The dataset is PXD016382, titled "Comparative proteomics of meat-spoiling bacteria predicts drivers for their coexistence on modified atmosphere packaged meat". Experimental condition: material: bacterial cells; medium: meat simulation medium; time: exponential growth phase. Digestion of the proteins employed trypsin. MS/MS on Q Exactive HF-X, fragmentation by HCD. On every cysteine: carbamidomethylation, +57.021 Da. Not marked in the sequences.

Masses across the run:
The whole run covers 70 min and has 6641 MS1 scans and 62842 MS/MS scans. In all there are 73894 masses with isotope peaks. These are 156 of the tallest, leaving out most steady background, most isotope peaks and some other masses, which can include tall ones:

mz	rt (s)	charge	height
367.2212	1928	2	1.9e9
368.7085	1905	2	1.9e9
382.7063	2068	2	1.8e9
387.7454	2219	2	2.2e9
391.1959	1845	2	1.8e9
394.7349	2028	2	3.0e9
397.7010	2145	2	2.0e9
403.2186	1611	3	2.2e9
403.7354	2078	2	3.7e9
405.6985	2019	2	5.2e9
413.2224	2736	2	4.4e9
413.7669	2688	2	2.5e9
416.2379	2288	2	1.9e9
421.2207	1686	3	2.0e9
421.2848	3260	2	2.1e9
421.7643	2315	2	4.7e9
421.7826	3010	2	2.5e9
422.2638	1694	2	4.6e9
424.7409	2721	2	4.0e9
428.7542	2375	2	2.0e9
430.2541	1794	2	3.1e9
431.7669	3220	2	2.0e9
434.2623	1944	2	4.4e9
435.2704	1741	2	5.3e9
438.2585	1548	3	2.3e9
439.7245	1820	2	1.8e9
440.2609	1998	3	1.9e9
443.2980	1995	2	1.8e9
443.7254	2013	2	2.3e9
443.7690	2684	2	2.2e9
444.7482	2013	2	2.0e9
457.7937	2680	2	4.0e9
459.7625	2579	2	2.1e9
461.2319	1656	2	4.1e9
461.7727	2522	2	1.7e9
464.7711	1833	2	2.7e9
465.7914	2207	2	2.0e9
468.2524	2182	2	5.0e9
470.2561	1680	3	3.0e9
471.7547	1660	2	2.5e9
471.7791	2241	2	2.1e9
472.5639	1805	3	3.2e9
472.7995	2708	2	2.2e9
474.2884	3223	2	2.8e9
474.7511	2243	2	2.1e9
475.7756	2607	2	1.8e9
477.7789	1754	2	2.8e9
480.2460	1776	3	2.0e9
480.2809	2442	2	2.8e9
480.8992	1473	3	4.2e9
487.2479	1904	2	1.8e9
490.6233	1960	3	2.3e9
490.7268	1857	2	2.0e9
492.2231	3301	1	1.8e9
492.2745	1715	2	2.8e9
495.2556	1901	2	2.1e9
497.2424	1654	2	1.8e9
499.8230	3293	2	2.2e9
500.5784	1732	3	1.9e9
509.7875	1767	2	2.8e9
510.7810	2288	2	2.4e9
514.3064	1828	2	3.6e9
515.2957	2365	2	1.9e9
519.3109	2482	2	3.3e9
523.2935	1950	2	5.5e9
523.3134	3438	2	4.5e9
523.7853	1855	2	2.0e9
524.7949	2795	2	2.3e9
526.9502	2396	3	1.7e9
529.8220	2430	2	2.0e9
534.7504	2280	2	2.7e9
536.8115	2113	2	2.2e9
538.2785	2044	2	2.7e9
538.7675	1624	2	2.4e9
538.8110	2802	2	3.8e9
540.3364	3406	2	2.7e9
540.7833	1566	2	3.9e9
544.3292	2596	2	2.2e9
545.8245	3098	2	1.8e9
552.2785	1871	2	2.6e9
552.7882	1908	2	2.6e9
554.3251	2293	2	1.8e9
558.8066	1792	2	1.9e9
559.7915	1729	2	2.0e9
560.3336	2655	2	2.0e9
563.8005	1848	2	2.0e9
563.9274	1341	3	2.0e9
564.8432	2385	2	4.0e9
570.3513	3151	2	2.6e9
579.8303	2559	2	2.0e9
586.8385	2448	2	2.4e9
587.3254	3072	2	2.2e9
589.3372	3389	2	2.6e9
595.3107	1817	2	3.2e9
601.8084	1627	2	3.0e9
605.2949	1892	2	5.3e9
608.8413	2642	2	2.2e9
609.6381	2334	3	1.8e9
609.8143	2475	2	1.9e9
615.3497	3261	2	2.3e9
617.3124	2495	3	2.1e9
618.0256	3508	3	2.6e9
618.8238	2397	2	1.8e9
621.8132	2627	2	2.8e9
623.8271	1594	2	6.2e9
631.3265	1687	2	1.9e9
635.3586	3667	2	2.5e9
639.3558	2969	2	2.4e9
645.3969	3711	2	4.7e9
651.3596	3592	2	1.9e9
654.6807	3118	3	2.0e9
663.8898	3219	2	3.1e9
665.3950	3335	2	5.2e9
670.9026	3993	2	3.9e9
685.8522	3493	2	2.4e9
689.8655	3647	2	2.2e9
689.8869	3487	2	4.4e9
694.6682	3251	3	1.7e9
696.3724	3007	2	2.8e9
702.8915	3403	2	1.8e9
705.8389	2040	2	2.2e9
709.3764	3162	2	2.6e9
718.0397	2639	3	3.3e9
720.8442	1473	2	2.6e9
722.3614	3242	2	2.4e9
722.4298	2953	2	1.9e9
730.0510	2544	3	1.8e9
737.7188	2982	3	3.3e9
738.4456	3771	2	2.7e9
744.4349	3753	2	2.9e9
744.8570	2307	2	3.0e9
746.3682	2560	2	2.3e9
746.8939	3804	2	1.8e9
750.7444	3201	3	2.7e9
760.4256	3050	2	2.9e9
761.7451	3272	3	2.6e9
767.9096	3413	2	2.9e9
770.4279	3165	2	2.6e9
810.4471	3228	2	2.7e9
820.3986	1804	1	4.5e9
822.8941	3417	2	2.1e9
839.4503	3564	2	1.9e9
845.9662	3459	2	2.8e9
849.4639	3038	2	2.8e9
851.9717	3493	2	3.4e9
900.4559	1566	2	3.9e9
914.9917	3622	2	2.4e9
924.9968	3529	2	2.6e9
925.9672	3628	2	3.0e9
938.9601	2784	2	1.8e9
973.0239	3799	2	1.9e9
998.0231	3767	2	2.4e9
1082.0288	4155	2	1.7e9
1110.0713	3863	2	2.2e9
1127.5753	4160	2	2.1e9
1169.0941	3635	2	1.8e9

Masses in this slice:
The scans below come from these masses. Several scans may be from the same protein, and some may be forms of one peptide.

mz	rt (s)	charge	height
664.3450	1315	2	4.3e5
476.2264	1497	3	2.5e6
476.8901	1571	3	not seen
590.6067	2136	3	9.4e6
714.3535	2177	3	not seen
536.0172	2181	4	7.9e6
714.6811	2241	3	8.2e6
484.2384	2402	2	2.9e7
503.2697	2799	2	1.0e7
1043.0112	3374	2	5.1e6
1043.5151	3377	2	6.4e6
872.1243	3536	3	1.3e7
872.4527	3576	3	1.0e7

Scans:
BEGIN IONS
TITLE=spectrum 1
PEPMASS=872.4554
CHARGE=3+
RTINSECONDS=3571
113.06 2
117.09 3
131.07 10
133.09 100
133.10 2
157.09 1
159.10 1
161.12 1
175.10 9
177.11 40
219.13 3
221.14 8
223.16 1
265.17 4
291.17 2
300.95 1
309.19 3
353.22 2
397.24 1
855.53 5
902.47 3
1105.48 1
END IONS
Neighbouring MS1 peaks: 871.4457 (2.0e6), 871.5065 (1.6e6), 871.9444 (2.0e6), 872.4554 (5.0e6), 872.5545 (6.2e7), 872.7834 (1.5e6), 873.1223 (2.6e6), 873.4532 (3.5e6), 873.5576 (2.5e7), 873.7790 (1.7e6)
Best candidate: unknown

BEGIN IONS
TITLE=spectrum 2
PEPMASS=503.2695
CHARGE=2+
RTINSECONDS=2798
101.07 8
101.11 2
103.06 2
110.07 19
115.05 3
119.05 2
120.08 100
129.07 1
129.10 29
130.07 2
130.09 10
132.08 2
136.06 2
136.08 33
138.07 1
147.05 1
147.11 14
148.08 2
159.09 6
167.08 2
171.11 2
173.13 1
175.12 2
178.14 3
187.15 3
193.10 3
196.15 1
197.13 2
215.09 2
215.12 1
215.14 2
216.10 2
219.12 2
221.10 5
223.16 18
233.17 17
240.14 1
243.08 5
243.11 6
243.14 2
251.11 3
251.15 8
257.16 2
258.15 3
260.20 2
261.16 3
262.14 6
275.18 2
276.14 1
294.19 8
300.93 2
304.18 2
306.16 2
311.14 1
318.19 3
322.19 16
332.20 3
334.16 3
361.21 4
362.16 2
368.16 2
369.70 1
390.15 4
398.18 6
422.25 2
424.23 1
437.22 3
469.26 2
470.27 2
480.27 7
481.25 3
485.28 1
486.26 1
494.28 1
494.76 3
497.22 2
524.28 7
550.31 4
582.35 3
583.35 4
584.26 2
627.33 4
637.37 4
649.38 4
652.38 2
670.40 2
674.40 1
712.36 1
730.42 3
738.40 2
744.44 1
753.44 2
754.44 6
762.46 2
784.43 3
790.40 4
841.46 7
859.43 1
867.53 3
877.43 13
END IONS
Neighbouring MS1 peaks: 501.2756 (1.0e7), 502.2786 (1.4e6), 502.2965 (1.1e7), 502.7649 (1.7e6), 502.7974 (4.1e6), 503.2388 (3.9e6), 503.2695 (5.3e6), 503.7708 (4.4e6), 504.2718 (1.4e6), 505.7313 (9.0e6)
Best candidate: KSYFWFK 98%
Annotated peaks:
mz,ion
147.11,y1
294.19,y2
480.27,y3
627.33,y4
790.40,y5
877.43,y6
712.36,b5
129.10,y1-H2O
130.09,y1-NH3
101.11,a1
494.76,parent-NH3^2+
398.18,internal SYF
497.22,internal YFW
584.26,internal SYFW
120.08,Imm-F
136.08,Imm-Y
159.09,Imm-W
Another precursor seems to contribute: YGFIYVDK (2+, m/z 502.76): b2 221.10, y2 262.14, y3 361.21, b3 368.16, b4 481.25, y4 524.28, y5 637.37, y6 784.43, y7 841.46

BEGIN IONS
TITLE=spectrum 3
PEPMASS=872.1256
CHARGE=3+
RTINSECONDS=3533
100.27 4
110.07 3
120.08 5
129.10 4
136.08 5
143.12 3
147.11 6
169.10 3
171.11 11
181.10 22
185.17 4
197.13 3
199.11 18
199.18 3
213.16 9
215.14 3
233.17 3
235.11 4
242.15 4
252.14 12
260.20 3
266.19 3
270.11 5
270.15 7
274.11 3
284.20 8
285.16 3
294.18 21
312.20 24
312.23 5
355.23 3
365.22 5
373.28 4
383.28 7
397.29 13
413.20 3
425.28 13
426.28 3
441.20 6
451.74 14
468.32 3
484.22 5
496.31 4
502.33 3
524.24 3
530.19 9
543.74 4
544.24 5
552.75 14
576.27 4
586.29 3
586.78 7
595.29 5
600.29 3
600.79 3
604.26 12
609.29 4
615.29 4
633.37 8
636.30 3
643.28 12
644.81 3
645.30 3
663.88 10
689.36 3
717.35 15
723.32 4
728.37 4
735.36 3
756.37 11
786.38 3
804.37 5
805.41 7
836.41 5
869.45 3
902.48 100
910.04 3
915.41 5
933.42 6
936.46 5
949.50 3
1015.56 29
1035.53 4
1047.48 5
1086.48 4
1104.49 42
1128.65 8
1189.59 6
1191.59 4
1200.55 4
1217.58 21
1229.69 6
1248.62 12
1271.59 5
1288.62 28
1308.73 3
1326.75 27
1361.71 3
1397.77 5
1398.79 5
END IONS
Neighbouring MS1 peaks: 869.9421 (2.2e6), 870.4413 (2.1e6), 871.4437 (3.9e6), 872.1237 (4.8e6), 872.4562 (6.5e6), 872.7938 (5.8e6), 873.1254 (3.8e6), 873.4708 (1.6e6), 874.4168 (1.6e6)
Best candidate: ATMHYLSENGIAPTILPGDMELLK 99%
Annotated peaks:
mz,ion
147.11,y1
260.20,y2
373.28,y3
502.33,y4
633.37,y5
902.48,y8
451.74,y8^2+
1015.56,y9
1128.65,y10
1229.69,y11
1326.75,y12
663.88,y12^2+
441.20,b4
604.26,b5
717.35,b6
933.42,b8
1047.48,b9
524.24,b9^2+
1104.49,b10
552.75,b10^2+
1217.58,b11
609.29,b11^2+
1288.62,b12
644.81,b12^2+
129.10,y1-H2O
1308.73,y12-H2O
915.41,b8-H2O
1086.48,b10-H2O
543.74,b10-H2O^2+
544.24,b10-NH3^2+
1200.55,b11-NH3
600.29,b11-H2O^2+
1271.59,b12-NH3
636.30,b12-NH3^2+
735.36,b14-NH3^2+
413.20,a4
576.27,a5
689.36,a6
1189.59,a11
143.12,internal GI-CO
169.10,internal AP
171.11,internal GI
181.10,internal PT-H2O
197.13,internal TI-H2O
199.11,internal PT
215.14,internal TI
242.15,internal GIA
252.14,internal APT-H2O
270.11,internal PGD
270.15,internal APT
285.16,internal NGI
294.18,internal PTI-H2O
312.20,internal PTI
425.28,internal PTIL
530.19,internal PGDME
643.28,internal PGDMEL
110.07,Imm-H
136.08,Imm-Y
600.79,b11-H2O^2+ isotope

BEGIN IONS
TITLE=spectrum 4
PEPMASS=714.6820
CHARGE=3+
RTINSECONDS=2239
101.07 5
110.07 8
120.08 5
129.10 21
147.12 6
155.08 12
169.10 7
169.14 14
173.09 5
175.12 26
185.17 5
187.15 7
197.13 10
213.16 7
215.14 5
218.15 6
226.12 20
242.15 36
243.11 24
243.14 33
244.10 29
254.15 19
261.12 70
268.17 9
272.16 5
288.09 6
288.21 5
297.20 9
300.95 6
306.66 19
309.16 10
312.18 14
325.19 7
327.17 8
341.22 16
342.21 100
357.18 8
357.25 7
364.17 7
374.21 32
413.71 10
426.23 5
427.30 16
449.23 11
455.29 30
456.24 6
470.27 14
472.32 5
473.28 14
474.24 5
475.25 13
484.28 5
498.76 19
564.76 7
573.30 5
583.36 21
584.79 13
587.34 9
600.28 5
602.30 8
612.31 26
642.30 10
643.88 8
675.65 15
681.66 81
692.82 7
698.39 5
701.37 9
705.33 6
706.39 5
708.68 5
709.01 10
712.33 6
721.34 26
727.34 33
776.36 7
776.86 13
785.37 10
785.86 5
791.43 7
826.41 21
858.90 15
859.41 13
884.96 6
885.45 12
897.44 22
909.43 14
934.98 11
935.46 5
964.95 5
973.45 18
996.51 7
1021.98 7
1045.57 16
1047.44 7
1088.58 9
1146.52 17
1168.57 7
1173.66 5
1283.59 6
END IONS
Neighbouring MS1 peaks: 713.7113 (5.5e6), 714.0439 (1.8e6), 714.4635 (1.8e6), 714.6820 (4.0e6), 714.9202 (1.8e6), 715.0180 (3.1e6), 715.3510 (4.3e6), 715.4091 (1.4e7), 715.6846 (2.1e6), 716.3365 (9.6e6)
Best candidate: VPGATFQGTN[+0.9840]GDVAVDHYHR 99%
Annotated peaks:
mz,ion
175.12,y1
312.18,y2
475.25,y3
612.31,y4
306.66,y4^2+
727.34,y5
364.17,y5^2+
826.41,y6
413.71,y6^2+
897.44,y7
449.23,y7^2+
996.51,y8
498.76,y8^2+
1168.57,y10
584.79,y10^2+
1283.59,y11
642.30,y11^2+
692.82,y12^2+
721.34,y13^2+
785.37,y14^2+
858.90,y15^2+
909.43,y16^2+
973.45,y18^2+
1021.98,y19^2+
681.66,y19^3+
197.13,b2
254.15,b3
325.19,b4
701.37,b7
1146.52,b12
712.33,y13-H2O^2+
776.36,y14-H2O^2+
776.86,y14-NH3^2+
169.14,a2
297.20,a4
708.68,parent-H2O^3+
226.12,internal PGA
288.09,internal N[+0.9840]GD
327.17,internal PGAT
474.24,internal PGATF
602.30,internal PGATFQ
101.07,Imm-Q
110.07,Imm-H
120.08,Imm-F
709.01,parent-H2O^3+ isotope

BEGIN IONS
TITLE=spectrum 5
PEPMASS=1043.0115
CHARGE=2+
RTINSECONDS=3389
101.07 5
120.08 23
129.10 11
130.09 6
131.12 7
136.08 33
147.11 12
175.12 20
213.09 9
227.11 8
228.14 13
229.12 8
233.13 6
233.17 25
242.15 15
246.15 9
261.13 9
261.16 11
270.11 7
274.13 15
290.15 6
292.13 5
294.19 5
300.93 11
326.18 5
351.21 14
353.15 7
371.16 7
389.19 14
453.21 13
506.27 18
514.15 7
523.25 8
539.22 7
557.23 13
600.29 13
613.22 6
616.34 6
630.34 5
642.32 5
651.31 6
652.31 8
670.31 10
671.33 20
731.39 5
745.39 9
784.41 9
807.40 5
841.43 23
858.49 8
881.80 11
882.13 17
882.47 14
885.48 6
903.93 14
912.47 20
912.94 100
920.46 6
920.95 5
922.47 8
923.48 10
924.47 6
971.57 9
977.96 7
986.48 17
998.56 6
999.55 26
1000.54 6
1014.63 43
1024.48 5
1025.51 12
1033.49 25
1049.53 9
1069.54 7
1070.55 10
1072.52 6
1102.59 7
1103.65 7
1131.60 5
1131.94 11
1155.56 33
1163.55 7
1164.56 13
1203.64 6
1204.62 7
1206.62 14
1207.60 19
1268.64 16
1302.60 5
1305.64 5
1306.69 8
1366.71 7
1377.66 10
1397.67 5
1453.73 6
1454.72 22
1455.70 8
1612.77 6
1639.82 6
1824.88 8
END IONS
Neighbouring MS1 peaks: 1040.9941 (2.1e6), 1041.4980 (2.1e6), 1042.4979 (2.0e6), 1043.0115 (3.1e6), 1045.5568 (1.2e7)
Best candidate: IFPDGTGEINEAGLAFYDR 99%
Annotated peaks:
mz,ion
175.12,y1
290.15,y2
453.21,y3
600.29,y4
671.33,y5
784.41,y6
841.43,y7
912.47,y8
1155.56,y10
1268.64,y11
1454.72,y13
1612.77,y15
1824.88,y17
912.94,y17^2+
986.48,y18^2+
261.16,b2
1024.48,y9-NH3
903.93,y17-H2O^2+
977.96,y18-NH3^2+
233.17,a2
242.15,internal AGL
270.11,internal PDG
371.16,internal PDGT
557.23,internal PDGTGE
120.08,Imm-F
136.08,Imm-Y

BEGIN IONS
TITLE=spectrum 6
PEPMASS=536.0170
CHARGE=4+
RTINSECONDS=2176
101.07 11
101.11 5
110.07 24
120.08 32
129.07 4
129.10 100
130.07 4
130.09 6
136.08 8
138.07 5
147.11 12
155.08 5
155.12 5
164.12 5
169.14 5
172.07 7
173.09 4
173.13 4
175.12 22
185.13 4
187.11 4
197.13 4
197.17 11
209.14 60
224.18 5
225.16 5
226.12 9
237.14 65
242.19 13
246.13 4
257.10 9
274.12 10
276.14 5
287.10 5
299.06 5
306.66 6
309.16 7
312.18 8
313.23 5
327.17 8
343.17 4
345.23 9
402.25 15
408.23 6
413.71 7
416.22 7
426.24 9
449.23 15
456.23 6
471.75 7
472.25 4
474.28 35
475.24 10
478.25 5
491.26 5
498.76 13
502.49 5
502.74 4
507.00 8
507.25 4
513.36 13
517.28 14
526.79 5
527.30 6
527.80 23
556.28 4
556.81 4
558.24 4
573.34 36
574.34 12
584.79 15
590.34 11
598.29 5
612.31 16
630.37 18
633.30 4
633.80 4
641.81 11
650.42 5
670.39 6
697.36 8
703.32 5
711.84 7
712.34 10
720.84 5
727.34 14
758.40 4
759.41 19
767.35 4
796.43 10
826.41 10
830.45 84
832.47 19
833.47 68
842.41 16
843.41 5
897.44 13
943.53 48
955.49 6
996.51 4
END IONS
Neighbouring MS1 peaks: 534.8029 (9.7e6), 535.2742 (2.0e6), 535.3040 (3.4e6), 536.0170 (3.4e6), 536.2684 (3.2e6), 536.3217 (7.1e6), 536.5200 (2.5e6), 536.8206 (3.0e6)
Against scan 4, this peptide measures about 0.99 Da lighter. Shared peaks include scan 4's y5, y6, y6^2+, y7, y7^2+, y8, y8^2+ and y10^2+. Shifted by that mass, divided by the ion's charge: scan 4's y11^2+ to 641.81, y13^2+ to 720.84.
Best candidate: VPGATFQGTNGDVAVDHYHR 99%
Annotated peaks:
mz,ion
175.12,y1
312.18,y2
475.24,y3
612.31,y4
306.66,y4^2+
727.34,y5
826.41,y6
413.71,y6^2+
276.14,y6^3+
897.44,y7
449.23,y7^2+
996.51,y8
498.76,y8^2+
556.28,y9^2+
584.79,y10^2+
641.81,y11^2+
720.84,y13^2+
197.13,b2
426.24,b5
758.40,b8
633.30,y11-NH3^2+
711.84,y13-H2O^2+
712.34,y13-NH3^2+
408.23,b5-H2O
842.41,b9-NH3
169.14,a2
226.12,internal PGA
287.10,internal NGD
327.17,internal PGAT
343.17,internal GDVA
101.07,Imm-Q
110.07,Imm-H
120.08,Imm-F
136.08,Imm-Y

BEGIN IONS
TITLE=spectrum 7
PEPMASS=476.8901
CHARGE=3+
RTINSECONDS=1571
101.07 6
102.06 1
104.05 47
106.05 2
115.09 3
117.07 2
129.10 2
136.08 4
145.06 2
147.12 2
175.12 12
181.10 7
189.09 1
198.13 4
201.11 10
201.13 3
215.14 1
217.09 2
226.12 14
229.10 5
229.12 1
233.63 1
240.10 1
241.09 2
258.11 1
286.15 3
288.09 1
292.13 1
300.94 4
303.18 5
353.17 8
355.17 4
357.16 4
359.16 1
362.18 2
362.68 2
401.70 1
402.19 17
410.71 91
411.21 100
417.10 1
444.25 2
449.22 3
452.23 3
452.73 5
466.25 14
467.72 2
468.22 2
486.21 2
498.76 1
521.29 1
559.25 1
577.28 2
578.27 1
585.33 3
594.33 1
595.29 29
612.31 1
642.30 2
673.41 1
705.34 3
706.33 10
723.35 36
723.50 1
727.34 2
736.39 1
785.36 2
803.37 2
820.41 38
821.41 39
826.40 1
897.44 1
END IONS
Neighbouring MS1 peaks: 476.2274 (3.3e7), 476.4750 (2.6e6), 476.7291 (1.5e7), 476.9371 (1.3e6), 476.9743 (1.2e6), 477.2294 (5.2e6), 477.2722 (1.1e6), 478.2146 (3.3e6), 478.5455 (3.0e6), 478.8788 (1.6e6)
Best candidate: GSN[+0.9840]GDVAVDHYHR selected as M+1 55% or other 45%
Annotated peaks:
mz,ion
175.12,y1
612.31,y4
727.34,y5
826.40,y6
897.44,y7
449.22,y7^2+
498.76,y8^2+
642.30,y11^2+
145.06,b2
355.17,y5-H2O^2+
117.07,a2
136.08,Imm-Y

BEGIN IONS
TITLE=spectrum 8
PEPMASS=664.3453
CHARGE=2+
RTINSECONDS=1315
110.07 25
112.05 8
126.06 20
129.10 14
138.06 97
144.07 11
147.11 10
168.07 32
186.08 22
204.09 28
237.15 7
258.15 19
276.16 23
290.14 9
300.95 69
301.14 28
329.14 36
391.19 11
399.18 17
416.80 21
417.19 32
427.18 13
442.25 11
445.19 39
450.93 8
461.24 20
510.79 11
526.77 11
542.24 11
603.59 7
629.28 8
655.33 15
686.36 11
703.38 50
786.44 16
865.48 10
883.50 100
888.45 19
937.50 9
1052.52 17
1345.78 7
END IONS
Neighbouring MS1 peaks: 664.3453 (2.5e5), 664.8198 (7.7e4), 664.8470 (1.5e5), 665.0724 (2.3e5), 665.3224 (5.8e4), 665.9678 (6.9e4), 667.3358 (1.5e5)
Best candidate: YGSHPPAVKDEK 99%
Annotated peaks:
mz,ion
147.11,y1
276.16,y2
391.19,y3
786.44,y7
883.50,y8
442.25,y8^2+
510.79,y9^2+
445.19,b4
542.24,b5
937.50,b9
1052.52,b10
526.77,b10^2+
129.10,y1-H2O
258.15,y2-H2O
865.48,y8-H2O
427.18,b4-H2O
417.19,a4
655.33,parent-H2O^2+
110.07,Imm-H

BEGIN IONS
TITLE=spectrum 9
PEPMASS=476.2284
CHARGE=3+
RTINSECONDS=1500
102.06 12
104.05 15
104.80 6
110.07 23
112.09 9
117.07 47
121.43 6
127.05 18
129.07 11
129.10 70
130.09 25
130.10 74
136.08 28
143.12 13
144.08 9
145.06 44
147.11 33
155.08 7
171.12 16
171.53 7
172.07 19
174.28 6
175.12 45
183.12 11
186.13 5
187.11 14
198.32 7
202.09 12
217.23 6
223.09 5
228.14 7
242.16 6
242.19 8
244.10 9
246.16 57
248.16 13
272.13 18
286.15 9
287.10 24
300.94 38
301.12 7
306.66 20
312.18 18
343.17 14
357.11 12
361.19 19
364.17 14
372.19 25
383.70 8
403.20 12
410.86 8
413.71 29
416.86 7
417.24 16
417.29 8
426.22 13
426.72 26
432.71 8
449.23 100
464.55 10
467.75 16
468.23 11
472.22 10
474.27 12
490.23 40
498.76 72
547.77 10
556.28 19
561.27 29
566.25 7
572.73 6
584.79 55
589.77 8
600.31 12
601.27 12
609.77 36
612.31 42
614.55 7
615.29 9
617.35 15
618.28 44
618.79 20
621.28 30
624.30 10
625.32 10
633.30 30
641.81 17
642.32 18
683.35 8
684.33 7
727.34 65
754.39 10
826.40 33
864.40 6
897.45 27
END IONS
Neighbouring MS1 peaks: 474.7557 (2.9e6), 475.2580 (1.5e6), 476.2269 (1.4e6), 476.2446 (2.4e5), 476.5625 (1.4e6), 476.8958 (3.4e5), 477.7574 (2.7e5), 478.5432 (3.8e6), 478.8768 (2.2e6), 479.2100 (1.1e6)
Best candidate: GSNGDVAVDHYHR 99%
Annotated peaks:
mz,ion
175.12,y1
312.18,y2
612.31,y4
306.66,y4^2+
727.34,y5
364.17,y5^2+
826.40,y6
413.71,y6^2+
897.45,y7
449.23,y7^2+
498.76,y8^2+
556.28,y9^2+
584.79,y10^2+
641.81,y11^2+
145.06,b2
601.27,b7
547.77,y9-NH3^2+
633.30,y11-NH3^2+
127.05,b2-H2O
117.07,a2
272.13,internal GDV
286.15,internal DVA
287.10,internal NGD
343.17,internal GDVA
110.07,Imm-H
112.09,Imm-R-NH3
136.08,Imm-Y
642.32,y11^2+ isotope

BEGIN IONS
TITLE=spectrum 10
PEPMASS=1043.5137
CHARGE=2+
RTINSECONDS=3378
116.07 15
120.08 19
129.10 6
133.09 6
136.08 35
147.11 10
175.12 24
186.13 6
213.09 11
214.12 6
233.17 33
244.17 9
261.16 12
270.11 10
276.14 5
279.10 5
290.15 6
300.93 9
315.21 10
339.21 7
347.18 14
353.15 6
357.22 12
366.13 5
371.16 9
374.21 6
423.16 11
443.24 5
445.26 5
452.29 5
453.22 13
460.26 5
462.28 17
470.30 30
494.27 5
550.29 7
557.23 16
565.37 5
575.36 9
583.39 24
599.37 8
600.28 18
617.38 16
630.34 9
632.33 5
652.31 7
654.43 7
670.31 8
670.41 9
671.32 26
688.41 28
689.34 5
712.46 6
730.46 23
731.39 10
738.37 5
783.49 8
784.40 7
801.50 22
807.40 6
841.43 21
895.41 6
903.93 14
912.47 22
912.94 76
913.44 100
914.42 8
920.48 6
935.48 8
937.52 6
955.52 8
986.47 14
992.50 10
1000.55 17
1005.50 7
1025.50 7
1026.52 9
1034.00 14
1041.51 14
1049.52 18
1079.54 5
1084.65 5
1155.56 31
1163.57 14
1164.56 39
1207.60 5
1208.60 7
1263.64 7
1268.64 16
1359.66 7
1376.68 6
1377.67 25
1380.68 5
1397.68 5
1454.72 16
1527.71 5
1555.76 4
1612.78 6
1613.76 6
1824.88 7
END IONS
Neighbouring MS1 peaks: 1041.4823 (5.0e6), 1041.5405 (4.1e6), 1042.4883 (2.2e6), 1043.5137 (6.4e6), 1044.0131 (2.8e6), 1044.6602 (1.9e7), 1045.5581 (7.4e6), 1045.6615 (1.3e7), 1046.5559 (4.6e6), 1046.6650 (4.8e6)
Best candidate: IFPDGTGEINEAGLAFYDR selected as M+1 99%
Annotated peaks:
mz,ion
175.12,y1
290.15,y2
453.22,y3
600.28,y4
671.32,y5
841.43,y7
912.47,y8
1041.51,y9
1155.56,y10
1268.64,y11
1397.68,y12
1454.72,y13
1555.76,y14
1612.78,y15
912.94,y17^2+
986.47,y18^2+
261.16,b2
903.93,y17-H2O^2+
233.17,a2
270.11,internal PDG
371.16,internal PDGT
557.23,internal PDGTGE
120.08,Imm-F
136.08,Imm-Y
913.44,y17^2+ isotope

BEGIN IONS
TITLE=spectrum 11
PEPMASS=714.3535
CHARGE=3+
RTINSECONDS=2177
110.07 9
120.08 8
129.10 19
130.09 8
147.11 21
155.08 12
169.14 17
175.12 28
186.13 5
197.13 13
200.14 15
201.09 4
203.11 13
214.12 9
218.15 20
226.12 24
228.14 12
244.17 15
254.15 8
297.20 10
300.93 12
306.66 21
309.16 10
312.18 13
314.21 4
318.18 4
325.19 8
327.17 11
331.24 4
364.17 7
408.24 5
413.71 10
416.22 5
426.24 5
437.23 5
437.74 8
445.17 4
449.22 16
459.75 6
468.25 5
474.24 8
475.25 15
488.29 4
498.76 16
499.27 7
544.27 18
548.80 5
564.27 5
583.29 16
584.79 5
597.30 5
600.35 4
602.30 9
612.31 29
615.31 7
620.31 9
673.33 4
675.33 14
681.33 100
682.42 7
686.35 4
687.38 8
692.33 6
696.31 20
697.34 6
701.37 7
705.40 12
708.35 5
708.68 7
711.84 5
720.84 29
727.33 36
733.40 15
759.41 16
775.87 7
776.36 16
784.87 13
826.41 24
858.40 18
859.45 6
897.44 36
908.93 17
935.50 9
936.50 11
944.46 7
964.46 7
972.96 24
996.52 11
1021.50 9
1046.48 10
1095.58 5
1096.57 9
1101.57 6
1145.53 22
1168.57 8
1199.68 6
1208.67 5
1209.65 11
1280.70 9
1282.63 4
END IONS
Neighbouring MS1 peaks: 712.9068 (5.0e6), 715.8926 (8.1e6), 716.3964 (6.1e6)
Same neutral mass as scan 6, in a different charge state and at about the same time. Shared peaks include scan 6's y6, y6^2+, y7, y7^2+, y8, y8^2+, y10^2+ and y13^2+.
Best candidate: VPGATFQGTNGDVAVDHYHR 99%
Annotated peaks:
mz,ion
175.12,y1
312.18,y2
475.25,y3
612.31,y4
306.66,y4^2+
727.33,y5
364.17,y5^2+
826.41,y6
413.71,y6^2+
897.44,y7
449.22,y7^2+
996.52,y8
498.76,y8^2+
1168.57,y10
584.79,y10^2+
1282.63,y11
692.33,y12^2+
720.84,y13^2+
784.87,y14^2+
858.40,y15^2+
908.93,y16^2+
944.46,y17^2+
972.96,y18^2+
1021.50,y19^2+
681.33,y19^3+
197.13,b2
254.15,b3
325.19,b4
426.24,b5
701.37,b7
859.45,b9
1145.53,b12
711.84,y13-H2O^2+
775.87,y14-H2O^2+
776.36,y14-NH3^2+
964.46,y18-NH3^2+
408.24,b5-H2O
169.14,a2
297.20,a4
708.35,parent-H2O^3+
708.68,parent-NH3^3+
226.12,internal PGA
327.17,internal PGAT
474.24,internal PGATF
602.30,internal PGATFQ
110.07,Imm-H
120.08,Imm-F

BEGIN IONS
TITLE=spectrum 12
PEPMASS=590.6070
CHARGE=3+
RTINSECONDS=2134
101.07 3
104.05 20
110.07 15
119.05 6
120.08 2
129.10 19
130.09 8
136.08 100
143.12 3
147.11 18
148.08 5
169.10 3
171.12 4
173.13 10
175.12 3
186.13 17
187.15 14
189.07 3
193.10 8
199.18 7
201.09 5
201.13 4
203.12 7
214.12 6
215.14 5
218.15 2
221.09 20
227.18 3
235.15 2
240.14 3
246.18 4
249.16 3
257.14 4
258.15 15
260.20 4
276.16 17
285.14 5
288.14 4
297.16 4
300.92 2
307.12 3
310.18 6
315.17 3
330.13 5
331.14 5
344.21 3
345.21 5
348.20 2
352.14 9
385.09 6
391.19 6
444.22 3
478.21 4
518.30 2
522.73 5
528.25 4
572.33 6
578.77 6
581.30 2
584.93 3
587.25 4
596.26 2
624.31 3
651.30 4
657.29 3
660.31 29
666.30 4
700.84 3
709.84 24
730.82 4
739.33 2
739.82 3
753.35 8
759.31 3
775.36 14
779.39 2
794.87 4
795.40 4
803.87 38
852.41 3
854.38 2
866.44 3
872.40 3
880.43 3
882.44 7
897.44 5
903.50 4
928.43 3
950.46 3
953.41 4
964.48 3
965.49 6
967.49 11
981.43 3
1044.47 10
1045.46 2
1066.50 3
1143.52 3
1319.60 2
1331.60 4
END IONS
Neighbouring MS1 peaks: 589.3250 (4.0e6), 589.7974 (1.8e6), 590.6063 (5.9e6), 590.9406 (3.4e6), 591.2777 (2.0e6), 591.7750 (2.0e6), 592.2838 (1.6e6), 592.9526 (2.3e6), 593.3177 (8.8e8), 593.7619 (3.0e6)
Best candidate: YGMVYIDRDEHDEK 99%
Annotated peaks:
mz,ion
147.11,y1
276.16,y2
391.19,y3
528.25,y4
657.29,y5
928.43,y7
578.77,y9^2+
1319.60,y10
660.31,y10^2+
709.84,y11^2+
775.36,y12^2+
803.87,y13^2+
221.09,b2
352.14,b3
129.10,y1-H2O
130.09,y1-NH3
258.15,y2-H2O
651.30,y10-H2O^2+
700.84,y11-H2O^2+
794.87,y13-H2O^2+
596.26,b5-H2O
193.10,a2
584.93,parent-NH3^3+
189.07,internal GM
288.14,internal GMV
104.05,Imm-M
110.07,Imm-H
136.08,Imm-Y

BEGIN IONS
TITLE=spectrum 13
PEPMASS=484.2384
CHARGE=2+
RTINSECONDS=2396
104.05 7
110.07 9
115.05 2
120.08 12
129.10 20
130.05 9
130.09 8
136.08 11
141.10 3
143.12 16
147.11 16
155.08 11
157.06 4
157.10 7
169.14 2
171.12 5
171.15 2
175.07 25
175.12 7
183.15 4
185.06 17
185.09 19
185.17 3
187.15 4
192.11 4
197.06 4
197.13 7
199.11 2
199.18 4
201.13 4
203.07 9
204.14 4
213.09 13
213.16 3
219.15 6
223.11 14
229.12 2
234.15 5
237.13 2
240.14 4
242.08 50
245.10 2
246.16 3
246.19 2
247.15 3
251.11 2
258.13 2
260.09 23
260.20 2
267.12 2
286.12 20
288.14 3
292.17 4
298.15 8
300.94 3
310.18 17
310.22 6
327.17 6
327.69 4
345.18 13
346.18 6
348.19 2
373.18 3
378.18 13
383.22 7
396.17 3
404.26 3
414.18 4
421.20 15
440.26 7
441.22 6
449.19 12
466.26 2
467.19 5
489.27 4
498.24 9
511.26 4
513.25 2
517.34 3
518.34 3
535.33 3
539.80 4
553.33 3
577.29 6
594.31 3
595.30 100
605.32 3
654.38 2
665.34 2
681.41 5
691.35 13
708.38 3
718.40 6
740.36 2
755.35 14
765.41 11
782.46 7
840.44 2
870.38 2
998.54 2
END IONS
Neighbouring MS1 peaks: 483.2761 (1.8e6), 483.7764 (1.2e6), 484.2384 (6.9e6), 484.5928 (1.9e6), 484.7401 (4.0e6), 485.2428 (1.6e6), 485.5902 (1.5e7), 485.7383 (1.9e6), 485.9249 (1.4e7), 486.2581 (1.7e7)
Best candidate: DSGIPGMYK 99%
Annotated peaks:
mz,ion
147.11,y1
310.18,y2
441.22,y3
498.24,y4
595.30,y5
298.15,y5^2+
708.38,y6
765.41,y7
203.07,b2
260.09,b3
373.18,b4
129.10,y1-H2O
130.09,y1-NH3
292.17,y2-H2O
346.18,y6-NH3^2+
185.06,b2-H2O
242.08,b3-H2O
175.07,a2
345.18,a4
143.12,internal GI-CO
155.08,internal PG
171.12,internal GI
286.12,internal PGM
449.19,internal PGMY
104.05,Imm-M
136.08,Imm-Y

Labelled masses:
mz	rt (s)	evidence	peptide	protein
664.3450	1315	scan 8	YGSHPPAVKDEK	Glycoside hydrolase family 1 protein (A0AAW9JXT4)
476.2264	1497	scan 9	GSNGDVAVDHYHR	a variant or close relative of Glycoside hydrolase family 1 protein (A0AAW9JXT4)
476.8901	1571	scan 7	GSN[+0.9840]GDVAVDHYHR selected as M+1 (uncertain)	a variant or close relative of Glycoside hydrolase family 1 protein (A0AAW9JXT4), if the peptide is right
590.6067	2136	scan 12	YGMVYIDRDEHDEK	Glycoside hydrolase family 1 protein (A0AAW9JXT4)
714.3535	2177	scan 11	VPGATFQGTNGDVAVDHYHR	Glycoside hydrolase family 1 protein (A0AAW9JXT4)
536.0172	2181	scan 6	VPGATFQGTNGDVAVDHYHR	Glycoside hydrolase family 1 protein (A0AAW9JXT4)
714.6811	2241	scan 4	VPGATFQGTN[+0.9840]GDVAVDHYHR	Glycoside hydrolase family 1 protein (A0AAW9JXT4)
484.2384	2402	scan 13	DSGIPGMYK	Glycoside hydrolase family 1 protein (A0AAW9JXT4)
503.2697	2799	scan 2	KSYFWFK	Glycoside hydrolase family 1 protein (A0AAW9JXT4)
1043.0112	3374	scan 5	IFPDGTGEINEAGLAFYDR	Glycoside hydrolase family 1 protein (A0AAW9JXT4)
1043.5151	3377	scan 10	IFPDGTGEINEAGLAFYDR selected as M+1	Glycoside hydrolase family 1 protein (A0AAW9JXT4)
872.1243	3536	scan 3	ATMHYLSENGIAPTILPGDMELLK	Glycoside hydrolase family 1 protein (A0AAW9JXT4)
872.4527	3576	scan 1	unassigned	-

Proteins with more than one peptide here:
- Scans 2, 3, 4, 5, 6, 8, 9, 10, 11, 12 and 13: 8 peptides of Glycoside hydrolase family 1 protein (RAK27_02390, A0AAW9JXT4) or of its close relatives. Scan 7 may belong here too.